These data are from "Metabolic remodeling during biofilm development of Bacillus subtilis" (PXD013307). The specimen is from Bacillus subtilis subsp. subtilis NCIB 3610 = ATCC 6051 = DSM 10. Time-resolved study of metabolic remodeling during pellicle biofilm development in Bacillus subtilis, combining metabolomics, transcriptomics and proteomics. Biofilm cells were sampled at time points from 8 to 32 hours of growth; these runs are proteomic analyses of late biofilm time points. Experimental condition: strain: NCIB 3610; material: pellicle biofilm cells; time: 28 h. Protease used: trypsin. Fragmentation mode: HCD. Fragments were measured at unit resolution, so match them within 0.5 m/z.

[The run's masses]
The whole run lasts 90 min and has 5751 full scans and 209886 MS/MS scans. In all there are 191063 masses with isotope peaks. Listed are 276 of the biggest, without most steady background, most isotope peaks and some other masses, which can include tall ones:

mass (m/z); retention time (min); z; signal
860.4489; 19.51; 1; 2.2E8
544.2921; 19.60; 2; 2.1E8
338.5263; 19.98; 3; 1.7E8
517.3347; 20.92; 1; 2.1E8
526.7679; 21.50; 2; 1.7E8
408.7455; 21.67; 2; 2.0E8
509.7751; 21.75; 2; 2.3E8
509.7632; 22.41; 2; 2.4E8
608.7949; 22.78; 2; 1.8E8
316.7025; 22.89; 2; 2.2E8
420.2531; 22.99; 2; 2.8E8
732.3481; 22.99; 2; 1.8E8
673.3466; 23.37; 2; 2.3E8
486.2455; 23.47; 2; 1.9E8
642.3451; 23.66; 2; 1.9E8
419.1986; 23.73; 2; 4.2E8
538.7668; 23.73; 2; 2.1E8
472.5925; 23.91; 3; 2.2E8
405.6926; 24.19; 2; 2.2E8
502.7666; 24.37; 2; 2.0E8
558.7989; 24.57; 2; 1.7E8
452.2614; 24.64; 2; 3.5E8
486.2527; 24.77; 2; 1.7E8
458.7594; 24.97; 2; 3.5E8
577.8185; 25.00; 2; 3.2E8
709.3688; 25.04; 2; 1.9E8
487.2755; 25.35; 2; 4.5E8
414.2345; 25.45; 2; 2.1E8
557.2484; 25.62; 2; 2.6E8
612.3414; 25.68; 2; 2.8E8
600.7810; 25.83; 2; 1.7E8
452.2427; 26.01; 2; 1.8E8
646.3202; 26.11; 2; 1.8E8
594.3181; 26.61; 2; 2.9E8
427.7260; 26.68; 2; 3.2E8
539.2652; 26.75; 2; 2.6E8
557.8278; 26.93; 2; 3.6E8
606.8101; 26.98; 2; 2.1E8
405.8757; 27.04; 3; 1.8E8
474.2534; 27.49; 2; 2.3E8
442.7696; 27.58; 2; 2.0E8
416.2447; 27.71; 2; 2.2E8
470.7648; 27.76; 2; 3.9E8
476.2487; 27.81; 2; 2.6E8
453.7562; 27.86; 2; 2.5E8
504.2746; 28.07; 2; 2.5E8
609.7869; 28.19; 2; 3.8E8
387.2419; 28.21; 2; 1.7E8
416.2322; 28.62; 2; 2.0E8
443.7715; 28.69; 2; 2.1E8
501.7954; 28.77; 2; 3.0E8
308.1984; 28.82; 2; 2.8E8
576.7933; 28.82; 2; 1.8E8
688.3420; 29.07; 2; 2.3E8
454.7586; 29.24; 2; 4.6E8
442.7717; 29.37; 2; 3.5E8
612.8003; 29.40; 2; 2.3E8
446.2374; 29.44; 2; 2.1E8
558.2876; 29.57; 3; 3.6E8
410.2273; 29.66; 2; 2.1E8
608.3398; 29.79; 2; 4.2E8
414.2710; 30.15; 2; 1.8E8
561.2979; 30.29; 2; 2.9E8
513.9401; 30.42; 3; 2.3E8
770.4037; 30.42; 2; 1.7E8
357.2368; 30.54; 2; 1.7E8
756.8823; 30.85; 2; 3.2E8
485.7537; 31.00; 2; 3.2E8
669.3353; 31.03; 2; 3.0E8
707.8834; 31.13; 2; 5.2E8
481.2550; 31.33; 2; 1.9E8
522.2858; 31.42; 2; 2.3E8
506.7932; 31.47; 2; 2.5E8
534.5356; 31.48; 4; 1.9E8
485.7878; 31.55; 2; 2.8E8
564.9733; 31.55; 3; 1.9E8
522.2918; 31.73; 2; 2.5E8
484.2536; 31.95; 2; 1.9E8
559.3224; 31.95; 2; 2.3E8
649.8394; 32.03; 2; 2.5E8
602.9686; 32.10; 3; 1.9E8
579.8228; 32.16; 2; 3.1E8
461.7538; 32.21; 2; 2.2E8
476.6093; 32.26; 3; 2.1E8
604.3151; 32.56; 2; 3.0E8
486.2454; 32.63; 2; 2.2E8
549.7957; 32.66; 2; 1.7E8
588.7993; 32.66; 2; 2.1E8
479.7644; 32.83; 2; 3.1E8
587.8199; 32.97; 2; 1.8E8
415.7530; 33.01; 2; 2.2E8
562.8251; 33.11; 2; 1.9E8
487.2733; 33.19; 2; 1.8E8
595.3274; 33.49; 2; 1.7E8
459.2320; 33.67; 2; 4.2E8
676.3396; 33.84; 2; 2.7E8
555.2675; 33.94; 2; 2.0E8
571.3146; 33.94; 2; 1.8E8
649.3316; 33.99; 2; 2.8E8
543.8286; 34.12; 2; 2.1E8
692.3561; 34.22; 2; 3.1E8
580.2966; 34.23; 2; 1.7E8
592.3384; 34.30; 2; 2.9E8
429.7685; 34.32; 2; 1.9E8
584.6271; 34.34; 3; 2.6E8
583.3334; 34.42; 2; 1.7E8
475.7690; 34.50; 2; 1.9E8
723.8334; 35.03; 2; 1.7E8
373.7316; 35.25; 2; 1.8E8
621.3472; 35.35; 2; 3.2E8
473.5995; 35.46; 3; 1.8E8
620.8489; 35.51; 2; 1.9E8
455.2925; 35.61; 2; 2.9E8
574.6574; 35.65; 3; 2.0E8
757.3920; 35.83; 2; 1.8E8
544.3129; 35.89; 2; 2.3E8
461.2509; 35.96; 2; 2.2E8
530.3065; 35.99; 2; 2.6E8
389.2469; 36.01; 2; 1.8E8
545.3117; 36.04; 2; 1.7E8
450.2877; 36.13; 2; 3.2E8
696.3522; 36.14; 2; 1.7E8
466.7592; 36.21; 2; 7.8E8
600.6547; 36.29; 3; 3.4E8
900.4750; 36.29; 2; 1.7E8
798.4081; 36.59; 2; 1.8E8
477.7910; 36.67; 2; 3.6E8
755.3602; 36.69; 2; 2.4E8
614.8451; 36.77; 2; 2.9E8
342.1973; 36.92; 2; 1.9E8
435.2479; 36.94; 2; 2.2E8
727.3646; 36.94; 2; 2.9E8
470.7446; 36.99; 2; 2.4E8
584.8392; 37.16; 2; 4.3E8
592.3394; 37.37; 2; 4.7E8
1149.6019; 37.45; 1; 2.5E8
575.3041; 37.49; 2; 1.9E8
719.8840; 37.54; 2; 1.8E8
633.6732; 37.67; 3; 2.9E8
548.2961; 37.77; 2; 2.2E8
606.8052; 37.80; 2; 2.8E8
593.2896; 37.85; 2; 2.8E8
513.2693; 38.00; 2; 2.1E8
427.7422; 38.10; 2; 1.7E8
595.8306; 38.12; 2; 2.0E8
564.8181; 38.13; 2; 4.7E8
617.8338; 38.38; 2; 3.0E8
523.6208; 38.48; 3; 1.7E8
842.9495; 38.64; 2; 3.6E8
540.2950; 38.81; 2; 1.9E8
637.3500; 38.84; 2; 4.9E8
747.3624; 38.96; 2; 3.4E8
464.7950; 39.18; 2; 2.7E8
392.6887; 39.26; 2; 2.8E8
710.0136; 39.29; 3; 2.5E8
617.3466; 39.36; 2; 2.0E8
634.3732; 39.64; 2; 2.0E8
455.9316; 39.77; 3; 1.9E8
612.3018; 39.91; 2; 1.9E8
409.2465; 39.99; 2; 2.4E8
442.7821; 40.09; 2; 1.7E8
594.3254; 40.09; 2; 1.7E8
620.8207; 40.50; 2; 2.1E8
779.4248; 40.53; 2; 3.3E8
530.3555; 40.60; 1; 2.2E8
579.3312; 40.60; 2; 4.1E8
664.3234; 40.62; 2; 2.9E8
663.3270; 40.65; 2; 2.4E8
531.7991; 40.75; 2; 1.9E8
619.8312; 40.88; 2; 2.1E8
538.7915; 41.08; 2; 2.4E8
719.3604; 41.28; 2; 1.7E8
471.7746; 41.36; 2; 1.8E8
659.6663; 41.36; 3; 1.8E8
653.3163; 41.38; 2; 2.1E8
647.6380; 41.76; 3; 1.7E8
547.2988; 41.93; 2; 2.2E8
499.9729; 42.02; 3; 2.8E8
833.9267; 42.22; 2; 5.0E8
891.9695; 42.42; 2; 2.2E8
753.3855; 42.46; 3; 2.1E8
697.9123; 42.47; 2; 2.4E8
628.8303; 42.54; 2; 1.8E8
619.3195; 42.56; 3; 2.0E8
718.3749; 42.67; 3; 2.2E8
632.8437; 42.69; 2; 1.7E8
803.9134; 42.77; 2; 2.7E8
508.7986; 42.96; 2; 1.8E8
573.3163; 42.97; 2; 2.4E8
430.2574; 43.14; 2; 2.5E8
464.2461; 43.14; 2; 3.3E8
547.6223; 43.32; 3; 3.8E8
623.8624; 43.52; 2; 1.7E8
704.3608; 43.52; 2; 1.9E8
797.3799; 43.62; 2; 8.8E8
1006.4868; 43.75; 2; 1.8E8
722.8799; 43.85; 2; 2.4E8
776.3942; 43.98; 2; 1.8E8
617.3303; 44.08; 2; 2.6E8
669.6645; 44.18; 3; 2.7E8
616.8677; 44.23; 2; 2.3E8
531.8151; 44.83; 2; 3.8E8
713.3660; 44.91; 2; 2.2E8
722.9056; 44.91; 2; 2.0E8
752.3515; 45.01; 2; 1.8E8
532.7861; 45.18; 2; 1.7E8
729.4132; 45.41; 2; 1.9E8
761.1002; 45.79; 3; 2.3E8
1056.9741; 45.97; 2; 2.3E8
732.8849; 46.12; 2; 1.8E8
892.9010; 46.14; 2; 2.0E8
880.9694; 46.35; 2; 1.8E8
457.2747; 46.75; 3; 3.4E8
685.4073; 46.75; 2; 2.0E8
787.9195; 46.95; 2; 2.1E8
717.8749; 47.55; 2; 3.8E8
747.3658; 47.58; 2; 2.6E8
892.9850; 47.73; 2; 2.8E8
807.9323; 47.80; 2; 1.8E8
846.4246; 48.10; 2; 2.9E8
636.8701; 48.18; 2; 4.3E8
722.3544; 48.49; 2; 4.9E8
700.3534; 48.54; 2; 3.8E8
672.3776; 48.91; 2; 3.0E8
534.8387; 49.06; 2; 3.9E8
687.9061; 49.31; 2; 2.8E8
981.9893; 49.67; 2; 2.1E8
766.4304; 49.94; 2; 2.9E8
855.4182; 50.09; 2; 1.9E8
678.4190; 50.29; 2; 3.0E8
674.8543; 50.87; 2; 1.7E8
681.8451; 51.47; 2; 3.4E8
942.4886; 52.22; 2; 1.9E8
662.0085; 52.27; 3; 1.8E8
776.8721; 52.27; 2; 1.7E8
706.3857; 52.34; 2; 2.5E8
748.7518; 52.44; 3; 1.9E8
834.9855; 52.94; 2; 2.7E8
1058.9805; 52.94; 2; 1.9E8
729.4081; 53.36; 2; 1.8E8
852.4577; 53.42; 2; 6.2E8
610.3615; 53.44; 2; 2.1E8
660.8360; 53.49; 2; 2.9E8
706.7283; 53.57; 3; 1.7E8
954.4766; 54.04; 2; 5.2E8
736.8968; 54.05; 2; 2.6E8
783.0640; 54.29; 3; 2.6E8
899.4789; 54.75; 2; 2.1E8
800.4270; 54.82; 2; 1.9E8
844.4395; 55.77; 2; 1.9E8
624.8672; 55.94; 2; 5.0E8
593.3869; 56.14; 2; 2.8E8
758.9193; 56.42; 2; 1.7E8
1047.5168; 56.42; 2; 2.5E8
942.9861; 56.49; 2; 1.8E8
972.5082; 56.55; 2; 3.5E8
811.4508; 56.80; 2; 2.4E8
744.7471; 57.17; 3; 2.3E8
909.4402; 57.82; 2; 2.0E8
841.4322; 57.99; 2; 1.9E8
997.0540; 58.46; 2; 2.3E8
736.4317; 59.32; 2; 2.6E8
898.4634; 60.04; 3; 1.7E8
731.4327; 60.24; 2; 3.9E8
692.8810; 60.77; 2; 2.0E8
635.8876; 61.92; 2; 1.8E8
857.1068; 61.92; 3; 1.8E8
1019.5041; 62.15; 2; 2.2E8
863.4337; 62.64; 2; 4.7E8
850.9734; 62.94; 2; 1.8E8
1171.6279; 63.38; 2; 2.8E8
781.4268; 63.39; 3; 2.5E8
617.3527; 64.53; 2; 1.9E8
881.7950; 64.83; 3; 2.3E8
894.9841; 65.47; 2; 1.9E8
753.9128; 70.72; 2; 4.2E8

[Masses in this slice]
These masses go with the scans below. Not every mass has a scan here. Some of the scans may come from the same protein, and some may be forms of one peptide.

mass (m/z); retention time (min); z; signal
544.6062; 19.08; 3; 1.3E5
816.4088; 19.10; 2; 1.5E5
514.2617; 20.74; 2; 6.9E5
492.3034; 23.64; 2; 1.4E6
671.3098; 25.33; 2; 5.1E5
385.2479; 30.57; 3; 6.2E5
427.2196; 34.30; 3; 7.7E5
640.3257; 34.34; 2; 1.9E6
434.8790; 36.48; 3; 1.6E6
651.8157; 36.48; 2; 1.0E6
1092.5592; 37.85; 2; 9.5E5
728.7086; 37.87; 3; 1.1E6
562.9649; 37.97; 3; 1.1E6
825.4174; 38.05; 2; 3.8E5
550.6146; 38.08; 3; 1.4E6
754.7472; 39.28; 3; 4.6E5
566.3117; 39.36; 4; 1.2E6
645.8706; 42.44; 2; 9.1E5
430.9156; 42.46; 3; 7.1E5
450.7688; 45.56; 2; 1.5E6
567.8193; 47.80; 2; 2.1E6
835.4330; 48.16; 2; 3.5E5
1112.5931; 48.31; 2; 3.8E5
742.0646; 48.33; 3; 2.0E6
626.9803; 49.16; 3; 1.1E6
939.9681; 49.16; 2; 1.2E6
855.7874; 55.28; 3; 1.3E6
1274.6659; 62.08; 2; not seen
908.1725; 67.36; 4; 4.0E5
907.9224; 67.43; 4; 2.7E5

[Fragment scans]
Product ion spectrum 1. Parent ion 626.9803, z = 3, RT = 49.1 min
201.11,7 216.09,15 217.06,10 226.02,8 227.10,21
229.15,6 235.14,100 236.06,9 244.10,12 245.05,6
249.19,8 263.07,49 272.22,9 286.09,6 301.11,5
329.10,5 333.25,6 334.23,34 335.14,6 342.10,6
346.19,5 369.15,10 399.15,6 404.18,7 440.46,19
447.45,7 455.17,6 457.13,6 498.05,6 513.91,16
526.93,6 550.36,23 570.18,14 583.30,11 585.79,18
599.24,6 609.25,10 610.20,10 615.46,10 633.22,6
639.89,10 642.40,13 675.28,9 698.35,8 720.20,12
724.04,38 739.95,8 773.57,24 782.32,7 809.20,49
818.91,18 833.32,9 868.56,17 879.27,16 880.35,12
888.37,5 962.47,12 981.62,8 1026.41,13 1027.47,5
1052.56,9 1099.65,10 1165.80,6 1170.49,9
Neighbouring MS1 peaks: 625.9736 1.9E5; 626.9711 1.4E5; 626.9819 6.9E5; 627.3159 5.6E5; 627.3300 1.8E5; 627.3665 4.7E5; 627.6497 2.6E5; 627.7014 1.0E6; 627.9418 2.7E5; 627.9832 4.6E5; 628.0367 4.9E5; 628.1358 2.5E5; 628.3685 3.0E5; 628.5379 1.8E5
Fragment ions: 333.25 y3, 404.18 y4, 633.22 y6, 720.20 y7, 833.32 y8, 962.47 y9, 1099.65 y10, 550.36 y10++, 1170.49 y11, 585.79 y11++, 642.40 y12++, 724.04 y13++, 773.57 y14++, 809.20 y15++, 263.07 b2, 334.23 b3, 235.14 a2
Possible identities:
* DFAVYLAHELSTQAGEK	99%
From: Polyketide synthase PksL (pksL, Q05470)

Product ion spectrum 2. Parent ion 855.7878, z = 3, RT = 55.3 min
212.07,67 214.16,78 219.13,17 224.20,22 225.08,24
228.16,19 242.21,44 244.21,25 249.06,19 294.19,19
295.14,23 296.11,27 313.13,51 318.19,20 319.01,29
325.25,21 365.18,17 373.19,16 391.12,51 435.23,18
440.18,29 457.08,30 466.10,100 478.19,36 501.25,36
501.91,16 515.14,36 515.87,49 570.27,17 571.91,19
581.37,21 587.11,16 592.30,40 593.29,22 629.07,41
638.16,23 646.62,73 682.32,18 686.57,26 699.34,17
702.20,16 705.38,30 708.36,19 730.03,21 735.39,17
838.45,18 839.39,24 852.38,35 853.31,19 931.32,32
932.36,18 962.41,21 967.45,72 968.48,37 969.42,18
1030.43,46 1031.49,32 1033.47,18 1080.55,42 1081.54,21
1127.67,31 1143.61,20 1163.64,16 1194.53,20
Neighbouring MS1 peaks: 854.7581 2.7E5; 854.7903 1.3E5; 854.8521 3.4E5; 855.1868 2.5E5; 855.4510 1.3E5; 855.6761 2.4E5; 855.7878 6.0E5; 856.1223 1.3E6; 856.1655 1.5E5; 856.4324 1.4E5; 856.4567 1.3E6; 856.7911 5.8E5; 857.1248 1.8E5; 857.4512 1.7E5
Fragment ions: 294.19 y2, 391.12 y3, 478.19 y4, 592.30 y5, 705.38 y6, 852.38 y7, 967.45 y8, 1080.55 y9, 1194.53 y10, 646.62 y11++, 242.21 b2, 313.13 b3, 686.57 b13++, 931.32 b17++, 373.19 y3-H2O, 225.08 b2-NH3, 295.14 b3-H2O, 296.11 b3-NH3, 1143.61 b11-NH3, 571.91 b11-H2O++, 214.16 a2, 853.31 y7 isotope, 968.48 y8 isotope, 1081.54 y9 isotope
Possible identities:
* QLAPSLHSNVLNPNIDFLNSPFK	99%
From: Polyketide synthase PksL (pksL, Q05470)

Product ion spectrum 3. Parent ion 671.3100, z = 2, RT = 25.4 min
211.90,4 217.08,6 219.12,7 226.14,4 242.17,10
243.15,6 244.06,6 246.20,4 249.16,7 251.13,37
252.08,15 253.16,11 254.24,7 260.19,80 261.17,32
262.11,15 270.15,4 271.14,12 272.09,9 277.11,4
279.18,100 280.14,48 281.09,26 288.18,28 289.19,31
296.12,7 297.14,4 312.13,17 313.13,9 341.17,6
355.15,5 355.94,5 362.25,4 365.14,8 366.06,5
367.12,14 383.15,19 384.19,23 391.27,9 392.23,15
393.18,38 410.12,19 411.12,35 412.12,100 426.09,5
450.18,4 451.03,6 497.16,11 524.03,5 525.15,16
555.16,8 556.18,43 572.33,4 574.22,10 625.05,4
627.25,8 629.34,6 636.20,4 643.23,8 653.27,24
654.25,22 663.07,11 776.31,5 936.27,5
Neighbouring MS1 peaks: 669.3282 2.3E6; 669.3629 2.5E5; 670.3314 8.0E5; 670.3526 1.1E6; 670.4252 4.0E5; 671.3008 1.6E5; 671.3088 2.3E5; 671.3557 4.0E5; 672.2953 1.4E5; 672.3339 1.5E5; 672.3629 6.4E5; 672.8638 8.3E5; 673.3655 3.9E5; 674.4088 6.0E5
Fragment ions: 289.19 y2, 776.31 y7, 936.27 y8, 277.11 b2, 271.14 y2-H2O, 249.16 a2
Possible identities:
* LYEC(cam)ISGTENR	55%
From: Polyketide synthase PksL (pksL, Q05470), if the peptide is right

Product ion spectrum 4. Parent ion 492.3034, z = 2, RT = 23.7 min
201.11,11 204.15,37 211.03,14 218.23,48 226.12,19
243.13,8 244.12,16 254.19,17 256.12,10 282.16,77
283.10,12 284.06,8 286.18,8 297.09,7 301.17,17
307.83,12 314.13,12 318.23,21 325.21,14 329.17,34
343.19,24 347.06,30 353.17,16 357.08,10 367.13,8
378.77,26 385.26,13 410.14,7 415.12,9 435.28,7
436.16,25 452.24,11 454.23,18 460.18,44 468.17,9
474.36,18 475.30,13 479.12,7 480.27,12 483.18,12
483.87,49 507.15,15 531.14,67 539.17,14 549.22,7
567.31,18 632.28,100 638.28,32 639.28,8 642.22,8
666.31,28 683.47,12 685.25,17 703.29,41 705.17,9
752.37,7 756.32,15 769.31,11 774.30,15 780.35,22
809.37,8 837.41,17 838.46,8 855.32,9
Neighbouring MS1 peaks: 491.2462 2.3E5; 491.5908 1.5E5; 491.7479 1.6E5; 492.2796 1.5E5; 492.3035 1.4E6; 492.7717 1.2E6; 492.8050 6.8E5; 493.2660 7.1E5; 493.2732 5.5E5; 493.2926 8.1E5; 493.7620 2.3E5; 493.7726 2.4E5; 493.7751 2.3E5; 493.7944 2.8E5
Fragment ions: 204.15 y2, 318.23 y3, 254.19 b2, 367.13 b3, 480.27 b4, 567.31 b5, 666.31 b6, 780.35 b7, 837.41 b8, 549.22 b5-H2O, 226.12 a2, 752.37 a7, 483.18 precursor-H2O++, 838.46 b8 isotope
Possible identities:
* RPIISVNGK	99%
From: Polyketide synthase PksL (pksL, Q05470)

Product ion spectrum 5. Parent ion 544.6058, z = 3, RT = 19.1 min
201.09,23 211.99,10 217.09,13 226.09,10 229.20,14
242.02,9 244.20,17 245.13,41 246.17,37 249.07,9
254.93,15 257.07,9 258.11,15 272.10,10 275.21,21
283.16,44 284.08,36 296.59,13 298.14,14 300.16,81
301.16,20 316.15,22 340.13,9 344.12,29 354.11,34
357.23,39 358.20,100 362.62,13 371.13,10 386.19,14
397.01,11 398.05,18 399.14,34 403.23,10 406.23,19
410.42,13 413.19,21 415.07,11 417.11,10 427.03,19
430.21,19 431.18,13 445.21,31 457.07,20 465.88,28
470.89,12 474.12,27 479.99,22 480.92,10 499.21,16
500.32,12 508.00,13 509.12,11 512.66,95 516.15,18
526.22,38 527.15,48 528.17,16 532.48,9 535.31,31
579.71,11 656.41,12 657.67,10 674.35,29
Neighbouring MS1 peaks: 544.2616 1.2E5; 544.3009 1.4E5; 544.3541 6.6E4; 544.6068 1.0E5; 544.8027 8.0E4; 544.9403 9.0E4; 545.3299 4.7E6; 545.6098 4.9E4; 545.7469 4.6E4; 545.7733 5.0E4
Fragment ions: 275.21 y2, 403.23 y3, 474.12 y4, 674.35 y6, 512.66 y9++, 371.13 b3, 406.23 b7++, 479.99 b8++
Possible identities:
* KIEHTDSFEAAQQK	99%
From: Polyketide synthase PksL (pksL, Q05470)

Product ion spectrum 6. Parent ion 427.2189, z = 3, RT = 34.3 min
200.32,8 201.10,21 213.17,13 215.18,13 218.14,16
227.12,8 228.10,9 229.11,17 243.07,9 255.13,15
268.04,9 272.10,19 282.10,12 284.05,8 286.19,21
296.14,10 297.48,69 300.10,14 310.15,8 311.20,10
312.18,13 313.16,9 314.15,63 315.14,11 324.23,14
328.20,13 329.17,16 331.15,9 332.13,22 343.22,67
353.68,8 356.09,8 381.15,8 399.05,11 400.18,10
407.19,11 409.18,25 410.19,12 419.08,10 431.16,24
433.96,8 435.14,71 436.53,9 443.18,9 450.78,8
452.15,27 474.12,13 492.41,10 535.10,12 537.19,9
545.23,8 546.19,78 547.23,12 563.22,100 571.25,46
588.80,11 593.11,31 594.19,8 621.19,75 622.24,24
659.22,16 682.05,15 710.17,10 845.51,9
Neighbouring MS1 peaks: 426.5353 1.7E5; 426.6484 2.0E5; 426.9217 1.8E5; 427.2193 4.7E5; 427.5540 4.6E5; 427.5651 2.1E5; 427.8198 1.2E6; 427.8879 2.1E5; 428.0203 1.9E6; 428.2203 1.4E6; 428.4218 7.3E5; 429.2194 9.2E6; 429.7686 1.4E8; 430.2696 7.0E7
Fragment ions: 332.13 y3, 431.16 y4, 546.19 y5, 659.22 y6, 272.10 b2, 435.14 b3, 621.19 b4, 311.20 b4++, 314.15 y3-H2O, 218.14 y2 or b3++, 547.23 y5 isotope, 622.24 b4 isotope
Possible identities:
* DRYWIDVNAK	99%
From: Polyketide synthase PksL (pksL, Q05470)

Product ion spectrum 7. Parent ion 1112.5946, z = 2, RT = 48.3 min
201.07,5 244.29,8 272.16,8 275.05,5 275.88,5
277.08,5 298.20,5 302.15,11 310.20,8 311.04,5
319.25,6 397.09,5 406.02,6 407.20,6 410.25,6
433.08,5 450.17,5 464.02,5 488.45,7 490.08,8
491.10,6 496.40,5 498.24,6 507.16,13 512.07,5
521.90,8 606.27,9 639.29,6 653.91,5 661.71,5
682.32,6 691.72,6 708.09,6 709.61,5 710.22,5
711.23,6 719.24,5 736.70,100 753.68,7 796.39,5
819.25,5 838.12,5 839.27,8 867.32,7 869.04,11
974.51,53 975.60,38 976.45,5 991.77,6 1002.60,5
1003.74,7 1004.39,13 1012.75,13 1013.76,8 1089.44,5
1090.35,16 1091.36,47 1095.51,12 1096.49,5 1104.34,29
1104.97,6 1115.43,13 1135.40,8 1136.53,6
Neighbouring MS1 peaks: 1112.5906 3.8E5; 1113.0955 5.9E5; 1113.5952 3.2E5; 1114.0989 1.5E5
Fragment ions: 319.25 y3, 450.17 y4, 507.16 y5, 606.27 y6, 719.24 y7, 974.51 y10, 736.70 y14++, 1012.75 y19++, 201.07 b2, 298.20 b3, 302.15 y3-NH3, 433.08 y4-NH3, 1104.34 precursor-NH3++, 975.60 y10 isotope
Possible identities:
* TVPVLQDRPEDAIAIVGMSGR	99%
From: Polyketide synthase PksL (pksL, Q05470)

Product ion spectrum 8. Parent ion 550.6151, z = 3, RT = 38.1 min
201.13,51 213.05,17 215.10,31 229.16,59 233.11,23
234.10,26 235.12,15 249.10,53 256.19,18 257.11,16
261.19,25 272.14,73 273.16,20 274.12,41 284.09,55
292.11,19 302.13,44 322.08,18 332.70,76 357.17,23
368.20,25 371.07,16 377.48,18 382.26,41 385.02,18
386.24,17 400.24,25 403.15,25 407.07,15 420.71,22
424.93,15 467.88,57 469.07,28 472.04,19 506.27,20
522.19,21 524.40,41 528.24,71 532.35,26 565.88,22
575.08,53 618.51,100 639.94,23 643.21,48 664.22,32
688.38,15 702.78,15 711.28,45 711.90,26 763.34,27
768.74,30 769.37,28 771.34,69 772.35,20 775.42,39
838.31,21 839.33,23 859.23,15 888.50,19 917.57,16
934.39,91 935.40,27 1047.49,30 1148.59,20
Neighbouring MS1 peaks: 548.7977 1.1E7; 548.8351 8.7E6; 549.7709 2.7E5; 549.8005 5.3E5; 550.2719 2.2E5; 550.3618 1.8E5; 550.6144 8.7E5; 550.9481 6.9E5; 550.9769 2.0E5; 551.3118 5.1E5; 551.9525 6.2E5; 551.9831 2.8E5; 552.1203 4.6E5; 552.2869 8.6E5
Fragment ions: 272.14 y2, 400.24 y3, 528.24 y4, 643.21 y5, 322.08 y5++, 771.34 y6, 934.39 y7, 467.88 y7++, 1047.49 y8, 524.40 y8++, 1148.59 y9, 575.08 y9++, 618.51 y10++, 711.28 y11++, 768.74 y12++, 229.16 b2, 382.26 y3-H2O, 565.88 y9-H2O++, 201.13 a2, 772.35 y6 isotope, 935.40 y7 isotope
Possible identities:
* IDWSTLYQDQKPR	99%
From: Polyketide synthase PksL (pksL, Q05470)

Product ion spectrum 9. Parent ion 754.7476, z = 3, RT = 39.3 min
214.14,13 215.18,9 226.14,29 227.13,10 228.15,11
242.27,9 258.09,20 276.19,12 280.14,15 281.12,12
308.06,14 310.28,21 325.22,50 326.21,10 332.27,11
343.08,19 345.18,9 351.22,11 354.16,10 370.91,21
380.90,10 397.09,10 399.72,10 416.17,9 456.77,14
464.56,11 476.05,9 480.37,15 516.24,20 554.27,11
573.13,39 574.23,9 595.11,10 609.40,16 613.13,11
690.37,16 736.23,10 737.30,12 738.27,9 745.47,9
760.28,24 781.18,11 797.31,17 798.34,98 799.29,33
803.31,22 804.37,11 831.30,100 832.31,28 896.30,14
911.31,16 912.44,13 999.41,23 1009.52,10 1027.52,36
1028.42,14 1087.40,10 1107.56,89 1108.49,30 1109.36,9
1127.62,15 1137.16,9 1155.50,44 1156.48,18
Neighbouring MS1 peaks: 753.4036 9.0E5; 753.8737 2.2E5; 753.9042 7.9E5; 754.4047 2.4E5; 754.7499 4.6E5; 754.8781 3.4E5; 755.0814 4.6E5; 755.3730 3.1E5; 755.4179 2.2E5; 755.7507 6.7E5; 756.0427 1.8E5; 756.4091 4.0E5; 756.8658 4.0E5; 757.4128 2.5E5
Fragment ions: 476.05 y4, 573.13 y5, 351.22 y6++, 798.34 y7, 399.72 y7++, 1107.56 y10, 554.27 y10++, 258.09 b2, 516.24 b4, 613.13 b5, 760.28 b6, 380.90 b6++, 831.30 b7, 416.17 b7++, 1027.52 b9, 1155.50 b10, 803.31 a7, 999.41 a9, 911.31 b8-NH3 or y8, 574.23 y5 isotope, 799.29 y7 isotope, 832.31 b7 isotope, 1028.42 b9 isotope, 1108.49 y10 isotope, 1156.48 b10 isotope
Possible identities:
* RTEEPFAPVQPVIPKPSVDR	99%
From: Polyketide synthase PksL (pksL, Q05470)

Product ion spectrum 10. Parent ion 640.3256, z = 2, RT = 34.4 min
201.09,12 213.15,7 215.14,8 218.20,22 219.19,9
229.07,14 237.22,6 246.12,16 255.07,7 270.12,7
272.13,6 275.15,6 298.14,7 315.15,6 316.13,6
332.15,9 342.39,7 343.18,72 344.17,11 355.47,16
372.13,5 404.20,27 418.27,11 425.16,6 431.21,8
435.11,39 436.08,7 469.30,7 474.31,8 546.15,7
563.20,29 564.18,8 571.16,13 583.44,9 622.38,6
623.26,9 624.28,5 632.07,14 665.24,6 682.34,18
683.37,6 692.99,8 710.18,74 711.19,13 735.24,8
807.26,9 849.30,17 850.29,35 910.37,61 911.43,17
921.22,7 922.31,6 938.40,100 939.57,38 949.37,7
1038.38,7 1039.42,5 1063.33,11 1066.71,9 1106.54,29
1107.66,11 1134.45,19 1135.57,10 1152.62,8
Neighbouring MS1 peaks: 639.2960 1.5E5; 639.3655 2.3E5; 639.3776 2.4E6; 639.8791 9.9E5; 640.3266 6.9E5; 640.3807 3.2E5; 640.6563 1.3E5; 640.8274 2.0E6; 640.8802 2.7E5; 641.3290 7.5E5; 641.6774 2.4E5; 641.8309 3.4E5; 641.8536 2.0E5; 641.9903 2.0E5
Same neutral mass as scan 6, in a different charge state and at about the same time. The peaks in common include that scan's b2, b3, y3, y4 and y5.
Fragment ions: 218.20 y2, 332.15 y3, 431.21 y4, 546.15 y5, 272.13 b2, 435.11 b3, 849.30 b6, 201.09 y2-NH3, 315.15 y3-NH3, 255.07 b2-NH3, 418.27 b3-NH3, 632.07 precursor-NH3++, 436.08 b3 isotope
Possible identities:
* DRYWIDVNAK	90%
From: Polyketide synthase PksL (pksL, Q05470)

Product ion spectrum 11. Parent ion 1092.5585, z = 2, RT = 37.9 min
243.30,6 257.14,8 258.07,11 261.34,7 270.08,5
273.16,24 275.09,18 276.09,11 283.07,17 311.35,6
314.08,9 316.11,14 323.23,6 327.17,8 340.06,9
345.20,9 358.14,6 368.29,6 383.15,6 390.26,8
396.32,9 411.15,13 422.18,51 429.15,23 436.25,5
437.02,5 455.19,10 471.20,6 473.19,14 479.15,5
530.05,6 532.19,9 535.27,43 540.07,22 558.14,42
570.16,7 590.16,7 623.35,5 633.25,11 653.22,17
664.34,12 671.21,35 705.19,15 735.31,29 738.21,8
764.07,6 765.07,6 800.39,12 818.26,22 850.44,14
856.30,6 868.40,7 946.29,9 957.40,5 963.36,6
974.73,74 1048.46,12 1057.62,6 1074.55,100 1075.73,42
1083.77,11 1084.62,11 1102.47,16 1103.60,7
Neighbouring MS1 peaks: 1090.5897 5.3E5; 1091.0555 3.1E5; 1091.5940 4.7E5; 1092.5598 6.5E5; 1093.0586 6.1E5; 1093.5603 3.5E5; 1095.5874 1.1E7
Fragment ions: 532.19 y4, 633.25 y5, 974.73 y8, 1102.47 y9, 345.20 b4, 473.19 b5, 570.16 b6, 868.40 b9, 273.16 y2-NH3, 957.40 y8-NH3, 270.08 b3-H2O, 327.17 b4-H2O, 455.19 b5-H2O, 623.35 b7-H2O, 738.21 b8-NH3, 850.44 b9-H2O, 1083.77 precursor-H2O++, 1103.60 y9 isotope
Possible identities:
* EASGKPANITLQPLMTNQDR	90%
From: Polyketide synthase PksL (pksL, Q05470)

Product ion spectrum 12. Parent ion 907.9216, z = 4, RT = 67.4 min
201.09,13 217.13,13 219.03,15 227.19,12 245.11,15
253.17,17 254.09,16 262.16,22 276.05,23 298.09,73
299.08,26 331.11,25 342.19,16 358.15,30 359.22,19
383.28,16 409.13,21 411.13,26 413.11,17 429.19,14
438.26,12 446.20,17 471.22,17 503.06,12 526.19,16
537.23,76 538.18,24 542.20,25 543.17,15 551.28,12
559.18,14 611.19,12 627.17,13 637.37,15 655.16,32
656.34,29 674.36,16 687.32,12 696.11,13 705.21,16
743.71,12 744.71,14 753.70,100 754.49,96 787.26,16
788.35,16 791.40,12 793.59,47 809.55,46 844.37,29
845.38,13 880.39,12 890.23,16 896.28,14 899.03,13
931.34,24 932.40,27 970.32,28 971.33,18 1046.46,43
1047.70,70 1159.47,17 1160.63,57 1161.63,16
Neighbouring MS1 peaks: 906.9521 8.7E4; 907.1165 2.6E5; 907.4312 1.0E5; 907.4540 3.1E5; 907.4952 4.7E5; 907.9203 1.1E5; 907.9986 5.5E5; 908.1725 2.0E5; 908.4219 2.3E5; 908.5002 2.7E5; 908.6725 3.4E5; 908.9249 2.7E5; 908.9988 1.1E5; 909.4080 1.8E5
Fragment ions: 537.23 y4, 896.28 y7, 219.03 b2, 276.05 b3, 1159.47 b20++, 201.09 b2-H2O, 538.18 y4 isotope
Possible identities:
* SMGMLDDIEHFDPLFFNIPPSEAELMDPQHR	90%
From: Polyketide synthase PksL (pksL, Q05470)

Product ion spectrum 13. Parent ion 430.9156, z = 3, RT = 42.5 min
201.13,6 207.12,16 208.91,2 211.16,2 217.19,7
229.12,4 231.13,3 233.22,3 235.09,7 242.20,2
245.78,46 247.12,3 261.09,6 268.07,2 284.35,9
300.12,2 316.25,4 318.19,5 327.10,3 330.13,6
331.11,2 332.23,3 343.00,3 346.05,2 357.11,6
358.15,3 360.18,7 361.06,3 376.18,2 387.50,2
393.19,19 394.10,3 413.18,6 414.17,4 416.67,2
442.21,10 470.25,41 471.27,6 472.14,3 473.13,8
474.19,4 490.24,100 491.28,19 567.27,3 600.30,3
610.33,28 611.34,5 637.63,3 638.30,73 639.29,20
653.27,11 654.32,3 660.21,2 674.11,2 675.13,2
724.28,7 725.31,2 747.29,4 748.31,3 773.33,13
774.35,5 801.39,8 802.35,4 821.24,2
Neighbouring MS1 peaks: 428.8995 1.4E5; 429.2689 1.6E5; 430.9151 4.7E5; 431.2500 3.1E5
Fragment ions: 393.19 y3, 490.24 y4, 245.78 y4++, 653.27 y5, 327.10 y5++, 724.28 y6, 357.11 b3, 470.25 b4, 567.27 b5, 284.35 b5++, 638.30 b6, 801.39 b7, 376.18 y3-NH3, 473.13 y4-NH3, 442.21 a4, 610.33 a6, 394.10 y3 isotope, 471.27 b4 isotope, 491.28 y4 isotope, 639.29 b6 isotope, 654.32 y5 isotope, 725.31 y6 isotope, 802.35 b7 isotope
Possible identities:
* RISLPAYPFAR	99%
From: Polyketide synthase PksL (pksL, Q05470)

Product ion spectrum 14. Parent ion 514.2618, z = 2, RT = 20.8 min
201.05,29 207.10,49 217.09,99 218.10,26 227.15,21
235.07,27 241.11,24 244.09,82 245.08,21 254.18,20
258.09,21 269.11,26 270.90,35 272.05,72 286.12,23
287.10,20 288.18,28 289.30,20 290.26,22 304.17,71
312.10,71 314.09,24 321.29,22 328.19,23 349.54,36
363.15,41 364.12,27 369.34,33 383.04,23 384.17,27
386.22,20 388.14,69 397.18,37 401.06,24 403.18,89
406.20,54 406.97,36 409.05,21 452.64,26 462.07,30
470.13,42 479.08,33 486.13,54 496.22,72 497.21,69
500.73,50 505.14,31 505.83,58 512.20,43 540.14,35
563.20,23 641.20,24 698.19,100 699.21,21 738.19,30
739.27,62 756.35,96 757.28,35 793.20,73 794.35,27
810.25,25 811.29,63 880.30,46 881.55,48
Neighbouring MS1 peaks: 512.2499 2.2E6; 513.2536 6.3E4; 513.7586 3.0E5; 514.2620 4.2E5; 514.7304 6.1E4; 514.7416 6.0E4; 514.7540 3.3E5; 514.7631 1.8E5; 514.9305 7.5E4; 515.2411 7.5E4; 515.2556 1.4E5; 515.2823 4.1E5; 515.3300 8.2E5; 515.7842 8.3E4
Fragment ions: 290.26 y2, 403.18 y3, 540.14 y4, 641.20 y5, 321.29 y5++, 698.19 y6, 811.29 y7, 406.20 y7++, 217.09 b2, 738.19 b7, 505.14 precursor-H2O++, 699.21 y6 isotope
Possible identities:
* SELGTHLDR	98%
From: Polyketide synthase PksL (pksL, Q05470)

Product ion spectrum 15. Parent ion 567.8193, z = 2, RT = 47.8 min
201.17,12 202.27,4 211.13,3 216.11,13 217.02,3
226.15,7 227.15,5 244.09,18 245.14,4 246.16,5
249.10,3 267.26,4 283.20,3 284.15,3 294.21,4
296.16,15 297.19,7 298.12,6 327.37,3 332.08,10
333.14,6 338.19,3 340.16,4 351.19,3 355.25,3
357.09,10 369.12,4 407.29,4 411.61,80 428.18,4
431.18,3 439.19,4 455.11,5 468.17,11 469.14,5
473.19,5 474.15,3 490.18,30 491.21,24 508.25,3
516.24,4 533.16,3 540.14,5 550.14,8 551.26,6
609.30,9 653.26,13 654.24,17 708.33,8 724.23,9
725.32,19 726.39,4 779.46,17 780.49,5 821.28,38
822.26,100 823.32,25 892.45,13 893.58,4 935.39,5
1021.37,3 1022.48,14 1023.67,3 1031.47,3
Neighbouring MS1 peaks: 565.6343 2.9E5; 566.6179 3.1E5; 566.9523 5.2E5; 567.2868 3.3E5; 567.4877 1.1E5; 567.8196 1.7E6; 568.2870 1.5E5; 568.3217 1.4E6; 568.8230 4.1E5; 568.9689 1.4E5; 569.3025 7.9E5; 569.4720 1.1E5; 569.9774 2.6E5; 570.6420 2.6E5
Relative to scan 13, this peptide measures about 156.10 Da lighter. Shared peaks include that scan's y4, y5 and y6. Shifted by that mass: scan 13's b3 to 201.17 (b2 here).
Fragment ions: 246.16 y2, 490.18 y4, 653.26 y5, 724.23 y6, 821.28 y7, 411.61 y7++, 468.17 y8++, 1021.37 y9, 201.17 b2, 473.19 y4-NH3, 296.16 b3-H2O
Possible identities:
* ISLPAYPFAR	99%
From: Polyketide synthase PksL (pksL, Q05470)

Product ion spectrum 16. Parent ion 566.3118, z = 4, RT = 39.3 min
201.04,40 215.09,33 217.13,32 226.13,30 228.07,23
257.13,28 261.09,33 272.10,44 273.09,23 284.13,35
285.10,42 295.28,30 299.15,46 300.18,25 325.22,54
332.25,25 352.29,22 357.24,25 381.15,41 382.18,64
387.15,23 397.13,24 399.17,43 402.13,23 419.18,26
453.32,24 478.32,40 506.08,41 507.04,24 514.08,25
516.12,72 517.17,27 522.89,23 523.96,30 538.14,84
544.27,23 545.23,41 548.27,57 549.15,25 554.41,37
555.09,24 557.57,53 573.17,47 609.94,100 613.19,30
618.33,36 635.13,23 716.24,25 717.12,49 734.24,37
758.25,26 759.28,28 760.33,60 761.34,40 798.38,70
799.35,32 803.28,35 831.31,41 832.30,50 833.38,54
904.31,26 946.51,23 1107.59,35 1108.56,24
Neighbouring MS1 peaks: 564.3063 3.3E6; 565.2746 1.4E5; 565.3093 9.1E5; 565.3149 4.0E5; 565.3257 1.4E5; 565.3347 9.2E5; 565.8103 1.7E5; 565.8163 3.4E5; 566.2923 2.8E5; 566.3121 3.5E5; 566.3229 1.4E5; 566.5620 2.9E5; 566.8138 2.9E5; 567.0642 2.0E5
Same neutral mass as scan 9, in a different charge state and at about the same time. The peaks in common include scan 9's b4, b5, b6, b7, y5, y7, y10 and y10++.
Fragment ions: 573.17 y5, 798.38 y7, 1107.59 y10, 554.41 y10++, 618.33 y11++, 716.24 y13++, 387.15 b3, 516.12 b4, 613.19 b5, 760.33 b6, 831.31 b7, 514.08 b9++, 517.17 b4 isotope, 799.35 y7 isotope, 1108.56 y10 isotope
Possible identities:
* RTEEPFAPVQPVIPKPSVDR	99%
From: Polyketide synthase PksL (pksL, Q05470)

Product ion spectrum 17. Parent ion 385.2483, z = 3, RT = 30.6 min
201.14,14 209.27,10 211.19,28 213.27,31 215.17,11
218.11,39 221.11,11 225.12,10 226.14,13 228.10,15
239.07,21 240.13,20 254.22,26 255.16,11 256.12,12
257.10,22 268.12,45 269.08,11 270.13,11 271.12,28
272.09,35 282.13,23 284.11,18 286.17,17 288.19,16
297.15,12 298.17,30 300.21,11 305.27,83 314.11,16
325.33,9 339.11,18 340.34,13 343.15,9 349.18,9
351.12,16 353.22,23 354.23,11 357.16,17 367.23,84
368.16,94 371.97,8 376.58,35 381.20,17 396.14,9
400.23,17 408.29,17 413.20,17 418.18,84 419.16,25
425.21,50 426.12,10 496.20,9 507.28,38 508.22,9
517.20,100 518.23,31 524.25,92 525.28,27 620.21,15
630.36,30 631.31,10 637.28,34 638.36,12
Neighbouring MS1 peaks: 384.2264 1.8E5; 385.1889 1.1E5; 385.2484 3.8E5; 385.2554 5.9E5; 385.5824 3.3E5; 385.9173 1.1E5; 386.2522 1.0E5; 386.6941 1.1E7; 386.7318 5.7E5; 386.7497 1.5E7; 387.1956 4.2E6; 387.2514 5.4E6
Fragment ions: 218.11 y2, 305.27 y3, 418.18 y4, 517.20 y5, 630.36 y6, 257.10 b2, 213.27 b4++, 524.25 b5, 637.28 b6, 400.23 y4-H2O, 239.07 b2-H2O, 425.21 b4 or b8++, 419.16 y4 isotope, 518.23 y5 isotope, 525.28 b5 isotope, 631.31 y6 isotope, 638.36 b6 isotope
Possible identities:
* KQPAVIVLSAK	99%
From: Polyketide synthase PksL (pksL, Q05470)

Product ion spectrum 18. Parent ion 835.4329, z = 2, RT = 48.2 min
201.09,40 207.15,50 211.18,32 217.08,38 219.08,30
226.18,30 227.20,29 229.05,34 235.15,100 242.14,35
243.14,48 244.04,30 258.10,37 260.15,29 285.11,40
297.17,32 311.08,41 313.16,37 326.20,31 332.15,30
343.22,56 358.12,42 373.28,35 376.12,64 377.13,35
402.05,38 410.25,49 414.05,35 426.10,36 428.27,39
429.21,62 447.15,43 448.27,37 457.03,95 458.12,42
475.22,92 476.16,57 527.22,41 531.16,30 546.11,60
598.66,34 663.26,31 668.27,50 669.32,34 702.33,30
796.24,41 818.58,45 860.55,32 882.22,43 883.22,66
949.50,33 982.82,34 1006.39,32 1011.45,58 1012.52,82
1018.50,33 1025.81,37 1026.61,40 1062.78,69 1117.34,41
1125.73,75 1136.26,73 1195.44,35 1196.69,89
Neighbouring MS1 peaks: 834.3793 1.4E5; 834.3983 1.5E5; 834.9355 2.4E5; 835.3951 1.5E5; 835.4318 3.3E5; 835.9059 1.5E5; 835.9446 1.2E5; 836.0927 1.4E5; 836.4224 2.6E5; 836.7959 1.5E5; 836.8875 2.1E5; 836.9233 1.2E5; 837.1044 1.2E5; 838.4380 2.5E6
Fragment ions: 402.05 y3, 531.16 y4, 668.27 y5, 1011.45 y8, 1195.44 y10, 376.12 b3, 475.22 b4, 546.11 b5, 358.12 b3-H2O
Possible identities:
* (pyro)-QYTVAIETLHENLR	99%
From: Polyketide synthase PksL (pksL, Q05470)

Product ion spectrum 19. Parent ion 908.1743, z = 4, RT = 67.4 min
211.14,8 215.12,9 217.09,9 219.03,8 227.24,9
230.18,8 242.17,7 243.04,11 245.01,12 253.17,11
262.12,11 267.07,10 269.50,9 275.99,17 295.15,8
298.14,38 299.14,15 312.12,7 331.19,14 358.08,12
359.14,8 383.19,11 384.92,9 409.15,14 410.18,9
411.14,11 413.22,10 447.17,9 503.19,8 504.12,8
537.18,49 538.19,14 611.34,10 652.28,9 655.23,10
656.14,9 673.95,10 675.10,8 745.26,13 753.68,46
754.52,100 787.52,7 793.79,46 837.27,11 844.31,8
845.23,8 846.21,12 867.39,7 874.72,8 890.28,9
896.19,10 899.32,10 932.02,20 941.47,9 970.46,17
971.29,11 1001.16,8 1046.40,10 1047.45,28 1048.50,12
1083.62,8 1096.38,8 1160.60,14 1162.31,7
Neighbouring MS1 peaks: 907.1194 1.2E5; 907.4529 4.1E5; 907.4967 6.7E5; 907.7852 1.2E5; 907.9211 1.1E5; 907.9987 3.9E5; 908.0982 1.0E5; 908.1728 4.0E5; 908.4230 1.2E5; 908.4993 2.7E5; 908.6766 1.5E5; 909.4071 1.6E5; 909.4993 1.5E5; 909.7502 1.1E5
Fragment ions: 312.12 y2, 537.18 y4, 652.28 y5, 1096.38 y9, 753.68 y13++, 867.39 y15++, 219.03 b2, 275.99 b3, 874.72 b15++, 295.15 y2-NH3, 538.19 y4 isotope
Possible identities:
* SMGMLDDIEHFDPLFFNIPPSEAELMDPQHR selected as M+1	85%
From: Polyketide synthase PksL (pksL, Q05470)

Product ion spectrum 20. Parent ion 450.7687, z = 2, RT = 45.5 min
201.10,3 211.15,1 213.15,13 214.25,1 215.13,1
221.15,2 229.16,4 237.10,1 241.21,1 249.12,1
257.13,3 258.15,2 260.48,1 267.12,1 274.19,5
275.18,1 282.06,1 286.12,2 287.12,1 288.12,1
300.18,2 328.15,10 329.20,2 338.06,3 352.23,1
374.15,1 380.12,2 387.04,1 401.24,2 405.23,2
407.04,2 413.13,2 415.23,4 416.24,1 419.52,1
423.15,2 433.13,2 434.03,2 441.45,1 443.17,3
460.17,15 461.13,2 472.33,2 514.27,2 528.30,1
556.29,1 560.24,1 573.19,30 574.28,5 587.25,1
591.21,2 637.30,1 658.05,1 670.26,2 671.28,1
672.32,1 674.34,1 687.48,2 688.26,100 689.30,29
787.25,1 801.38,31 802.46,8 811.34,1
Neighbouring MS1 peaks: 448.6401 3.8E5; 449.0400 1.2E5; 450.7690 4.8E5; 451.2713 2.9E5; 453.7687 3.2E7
Fragment ions: 274.19 y2, 460.17 y3, 573.19 y4, 688.26 y5, 801.38 y6, 213.15 b2, 328.15 b3, 257.13 y2-NH3, 443.17 y3-NH3, 461.13 y3 isotope, 574.28 y4 isotope, 689.30 y5 isotope, 802.46 y6 isotope
Possible identities:
* VLDLWVR	99%
From: Polyketide synthase PksL (pksL, Q05470)

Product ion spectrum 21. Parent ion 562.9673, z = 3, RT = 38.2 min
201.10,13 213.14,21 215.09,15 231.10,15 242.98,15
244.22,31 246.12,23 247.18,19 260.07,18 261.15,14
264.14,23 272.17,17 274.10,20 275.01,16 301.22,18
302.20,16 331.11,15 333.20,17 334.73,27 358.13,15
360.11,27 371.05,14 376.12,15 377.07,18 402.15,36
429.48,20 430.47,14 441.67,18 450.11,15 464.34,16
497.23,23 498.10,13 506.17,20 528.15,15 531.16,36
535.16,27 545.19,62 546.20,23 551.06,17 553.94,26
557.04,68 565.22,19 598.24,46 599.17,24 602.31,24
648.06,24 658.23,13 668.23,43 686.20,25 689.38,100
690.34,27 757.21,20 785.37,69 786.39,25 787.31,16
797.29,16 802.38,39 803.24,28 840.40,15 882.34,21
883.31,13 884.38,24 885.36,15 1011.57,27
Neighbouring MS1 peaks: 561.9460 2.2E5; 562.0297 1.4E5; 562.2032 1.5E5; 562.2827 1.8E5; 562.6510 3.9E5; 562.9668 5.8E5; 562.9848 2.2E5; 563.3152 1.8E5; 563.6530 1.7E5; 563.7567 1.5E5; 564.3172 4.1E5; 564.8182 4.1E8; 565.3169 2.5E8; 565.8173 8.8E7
Compared with scan 18, the neutral mass is about 17.03 Da heavier. Recurring here: that scan's y3, y4, y5 and y8.
Fragment ions: 402.15 y3, 531.16 y4, 668.23 y5, 882.34 y7, 441.67 y7++, 1011.57 y8, 506.17 y8++, 598.24 y10++, 648.06 y11++, 274.10 b2-H2O, 545.19 b5-H2O, 658.23 b6-H2O, 264.14 a2, 557.04 precursor-H2O+++, 546.20 b5-H2O isotope, 883.31 y7 isotope
Possible identities:
* QYTVAIETLHENLR	99%
From: Polyketide synthase PksL (pksL, Q05470)

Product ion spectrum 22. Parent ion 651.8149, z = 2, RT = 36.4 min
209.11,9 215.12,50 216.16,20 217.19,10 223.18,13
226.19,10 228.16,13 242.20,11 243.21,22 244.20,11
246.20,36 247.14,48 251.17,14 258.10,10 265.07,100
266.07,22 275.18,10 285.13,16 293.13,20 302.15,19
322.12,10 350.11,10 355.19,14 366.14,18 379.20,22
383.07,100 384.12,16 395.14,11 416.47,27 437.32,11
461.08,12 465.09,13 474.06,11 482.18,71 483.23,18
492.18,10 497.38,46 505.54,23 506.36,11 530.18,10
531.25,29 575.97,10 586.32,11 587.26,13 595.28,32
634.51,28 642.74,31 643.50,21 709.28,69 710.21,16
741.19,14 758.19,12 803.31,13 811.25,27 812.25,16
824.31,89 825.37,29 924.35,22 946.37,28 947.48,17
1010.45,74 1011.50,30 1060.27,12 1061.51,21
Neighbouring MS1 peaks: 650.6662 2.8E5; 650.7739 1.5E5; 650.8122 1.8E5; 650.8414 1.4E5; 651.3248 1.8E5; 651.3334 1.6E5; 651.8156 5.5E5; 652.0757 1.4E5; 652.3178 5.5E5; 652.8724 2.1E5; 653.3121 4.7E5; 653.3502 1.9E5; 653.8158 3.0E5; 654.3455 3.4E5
Fragment ions: 246.20 y2, 383.07 y3, 482.18 y4, 595.28 y5, 709.28 y6, 355.19 y6++, 824.31 y7, 1010.45 y8, 587.26 y9++, 293.13 b2, 366.14 y3-NH3, 461.08 b3-H2O, 803.31 b6-H2O, 265.07 a2, 642.74 precursor-H2O++, 384.12 y3 isotope, 483.23 y4 isotope, 710.21 y6 isotope, 825.37 y7 isotope, 1011.50 y8 isotope
Possible identities:
* EYWDNLVHAR	99%
From: Polyketide synthase PksL (pksL, Q05470)

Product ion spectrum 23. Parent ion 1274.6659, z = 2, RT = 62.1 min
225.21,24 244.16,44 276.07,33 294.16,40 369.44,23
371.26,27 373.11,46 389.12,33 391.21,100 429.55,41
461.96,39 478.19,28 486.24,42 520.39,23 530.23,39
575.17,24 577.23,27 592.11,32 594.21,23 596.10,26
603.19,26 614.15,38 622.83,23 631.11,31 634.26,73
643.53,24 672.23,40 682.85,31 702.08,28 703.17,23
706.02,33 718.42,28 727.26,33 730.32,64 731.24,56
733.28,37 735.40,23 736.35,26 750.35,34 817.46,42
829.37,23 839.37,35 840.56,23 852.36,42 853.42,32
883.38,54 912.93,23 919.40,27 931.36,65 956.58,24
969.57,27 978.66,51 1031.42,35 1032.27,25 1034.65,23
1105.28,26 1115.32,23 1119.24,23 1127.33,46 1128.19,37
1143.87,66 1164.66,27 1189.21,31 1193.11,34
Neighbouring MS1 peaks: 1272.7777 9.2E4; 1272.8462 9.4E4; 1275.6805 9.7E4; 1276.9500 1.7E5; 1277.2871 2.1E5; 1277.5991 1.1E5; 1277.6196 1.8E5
Relative to scan 2, the neutral mass is about 17.02 Da lighter. Recurring here: scan 2's y2, y3, y4, y5 and y7. Shifted by that mass: that scan's b2 to 225.21.
Fragment ions: 294.16 y2, 391.21 y3, 478.19 y4, 592.11 y5, 852.36 y7, 978.66 y17++, 1127.33 y20++, 225.21 b2, 730.32 b7, 817.46 b8, 931.36 b9, 276.07 y2-H2O, 373.11 y3-H2O, 575.17 b6-H2O or y5-NH3
Possible identities:
* (pyro)-QLAPSLHSNVLNPNIDFLNSPFK	99%
From: Polyketide synthase PksL (pksL, Q05470)

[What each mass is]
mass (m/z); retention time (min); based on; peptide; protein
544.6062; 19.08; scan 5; KIEHTDSFEAAQQK; pksL
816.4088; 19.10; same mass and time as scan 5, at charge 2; KIEHTDSFEAAQQK; pksL
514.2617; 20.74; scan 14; SELGTHLDR; pksL
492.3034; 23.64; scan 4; RPIISVNGK; pksL
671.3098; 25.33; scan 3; LYEC(cam)ISGTENR (uncertain); pksL, if the peptide is right
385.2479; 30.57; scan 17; KQPAVIVLSAK; pksL
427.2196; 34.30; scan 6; DRYWIDVNAK; pksL
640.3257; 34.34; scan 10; DRYWIDVNAK; pksL
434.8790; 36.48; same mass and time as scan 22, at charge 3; EYWDNLVHAR; pksL
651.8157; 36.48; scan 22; EYWDNLVHAR; pksL
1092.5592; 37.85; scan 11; EASGKPANITLQPLMTNQDR; pksL
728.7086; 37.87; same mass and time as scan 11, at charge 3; EASGKPANITLQPLMTNQDR; pksL
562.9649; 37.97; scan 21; QYTVAIETLHENLR; pksL
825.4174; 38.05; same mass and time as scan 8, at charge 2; IDWSTLYQDQKPR; pksL
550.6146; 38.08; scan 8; IDWSTLYQDQKPR; pksL
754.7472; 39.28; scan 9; RTEEPFAPVQPVIPKPSVDR; pksL
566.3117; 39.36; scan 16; RTEEPFAPVQPVIPKPSVDR; pksL
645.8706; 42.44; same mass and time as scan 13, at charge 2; RISLPAYPFAR; pksL
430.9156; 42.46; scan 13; RISLPAYPFAR; pksL
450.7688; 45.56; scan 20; VLDLWVR; pksL
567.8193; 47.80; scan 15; ISLPAYPFAR; pksL
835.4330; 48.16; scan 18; (pyro)-QYTVAIETLHENLR; pksL
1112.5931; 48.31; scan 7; TVPVLQDRPEDAIAIVGMSGR; pksL
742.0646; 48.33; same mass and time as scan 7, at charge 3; TVPVLQDRPEDAIAIVGMSGR; pksL
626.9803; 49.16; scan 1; DFAVYLAHELSTQAGEK; pksL
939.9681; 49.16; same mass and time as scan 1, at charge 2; DFAVYLAHELSTQAGEK; pksL
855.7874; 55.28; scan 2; QLAPSLHSNVLNPNIDFLNSPFK; pksL
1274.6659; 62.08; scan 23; (pyro)-QLAPSLHSNVLNPNIDFLNSPFK; pksL
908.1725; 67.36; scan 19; SMGMLDDIEHFDPLFFNIPPSEAELMDPQHR selected as M+1; pksL
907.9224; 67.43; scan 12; SMGMLDDIEHFDPLFFNIPPSEAELMDPQHR; pksL

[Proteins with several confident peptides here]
- Scans 1, 2, 4, 5, 6, 7, 8, 9, 10, 11, 12, 13, 14, 15, 16, 17, 18, 19, 20, 21, 22 and 23: 17 peptides of Polyketide synthase PksL (pksL, Q05470). These scans cover residues 2299-2321, 2331-2339, 2379-2389, 2497-2503, 2507-2540, 2545-2584, 2665-2681, 2735-2748, 2813-2835, 2864-2884, 2893-2902 and 2933-2963 of its 4538 residues. Scan 3 may belong here too.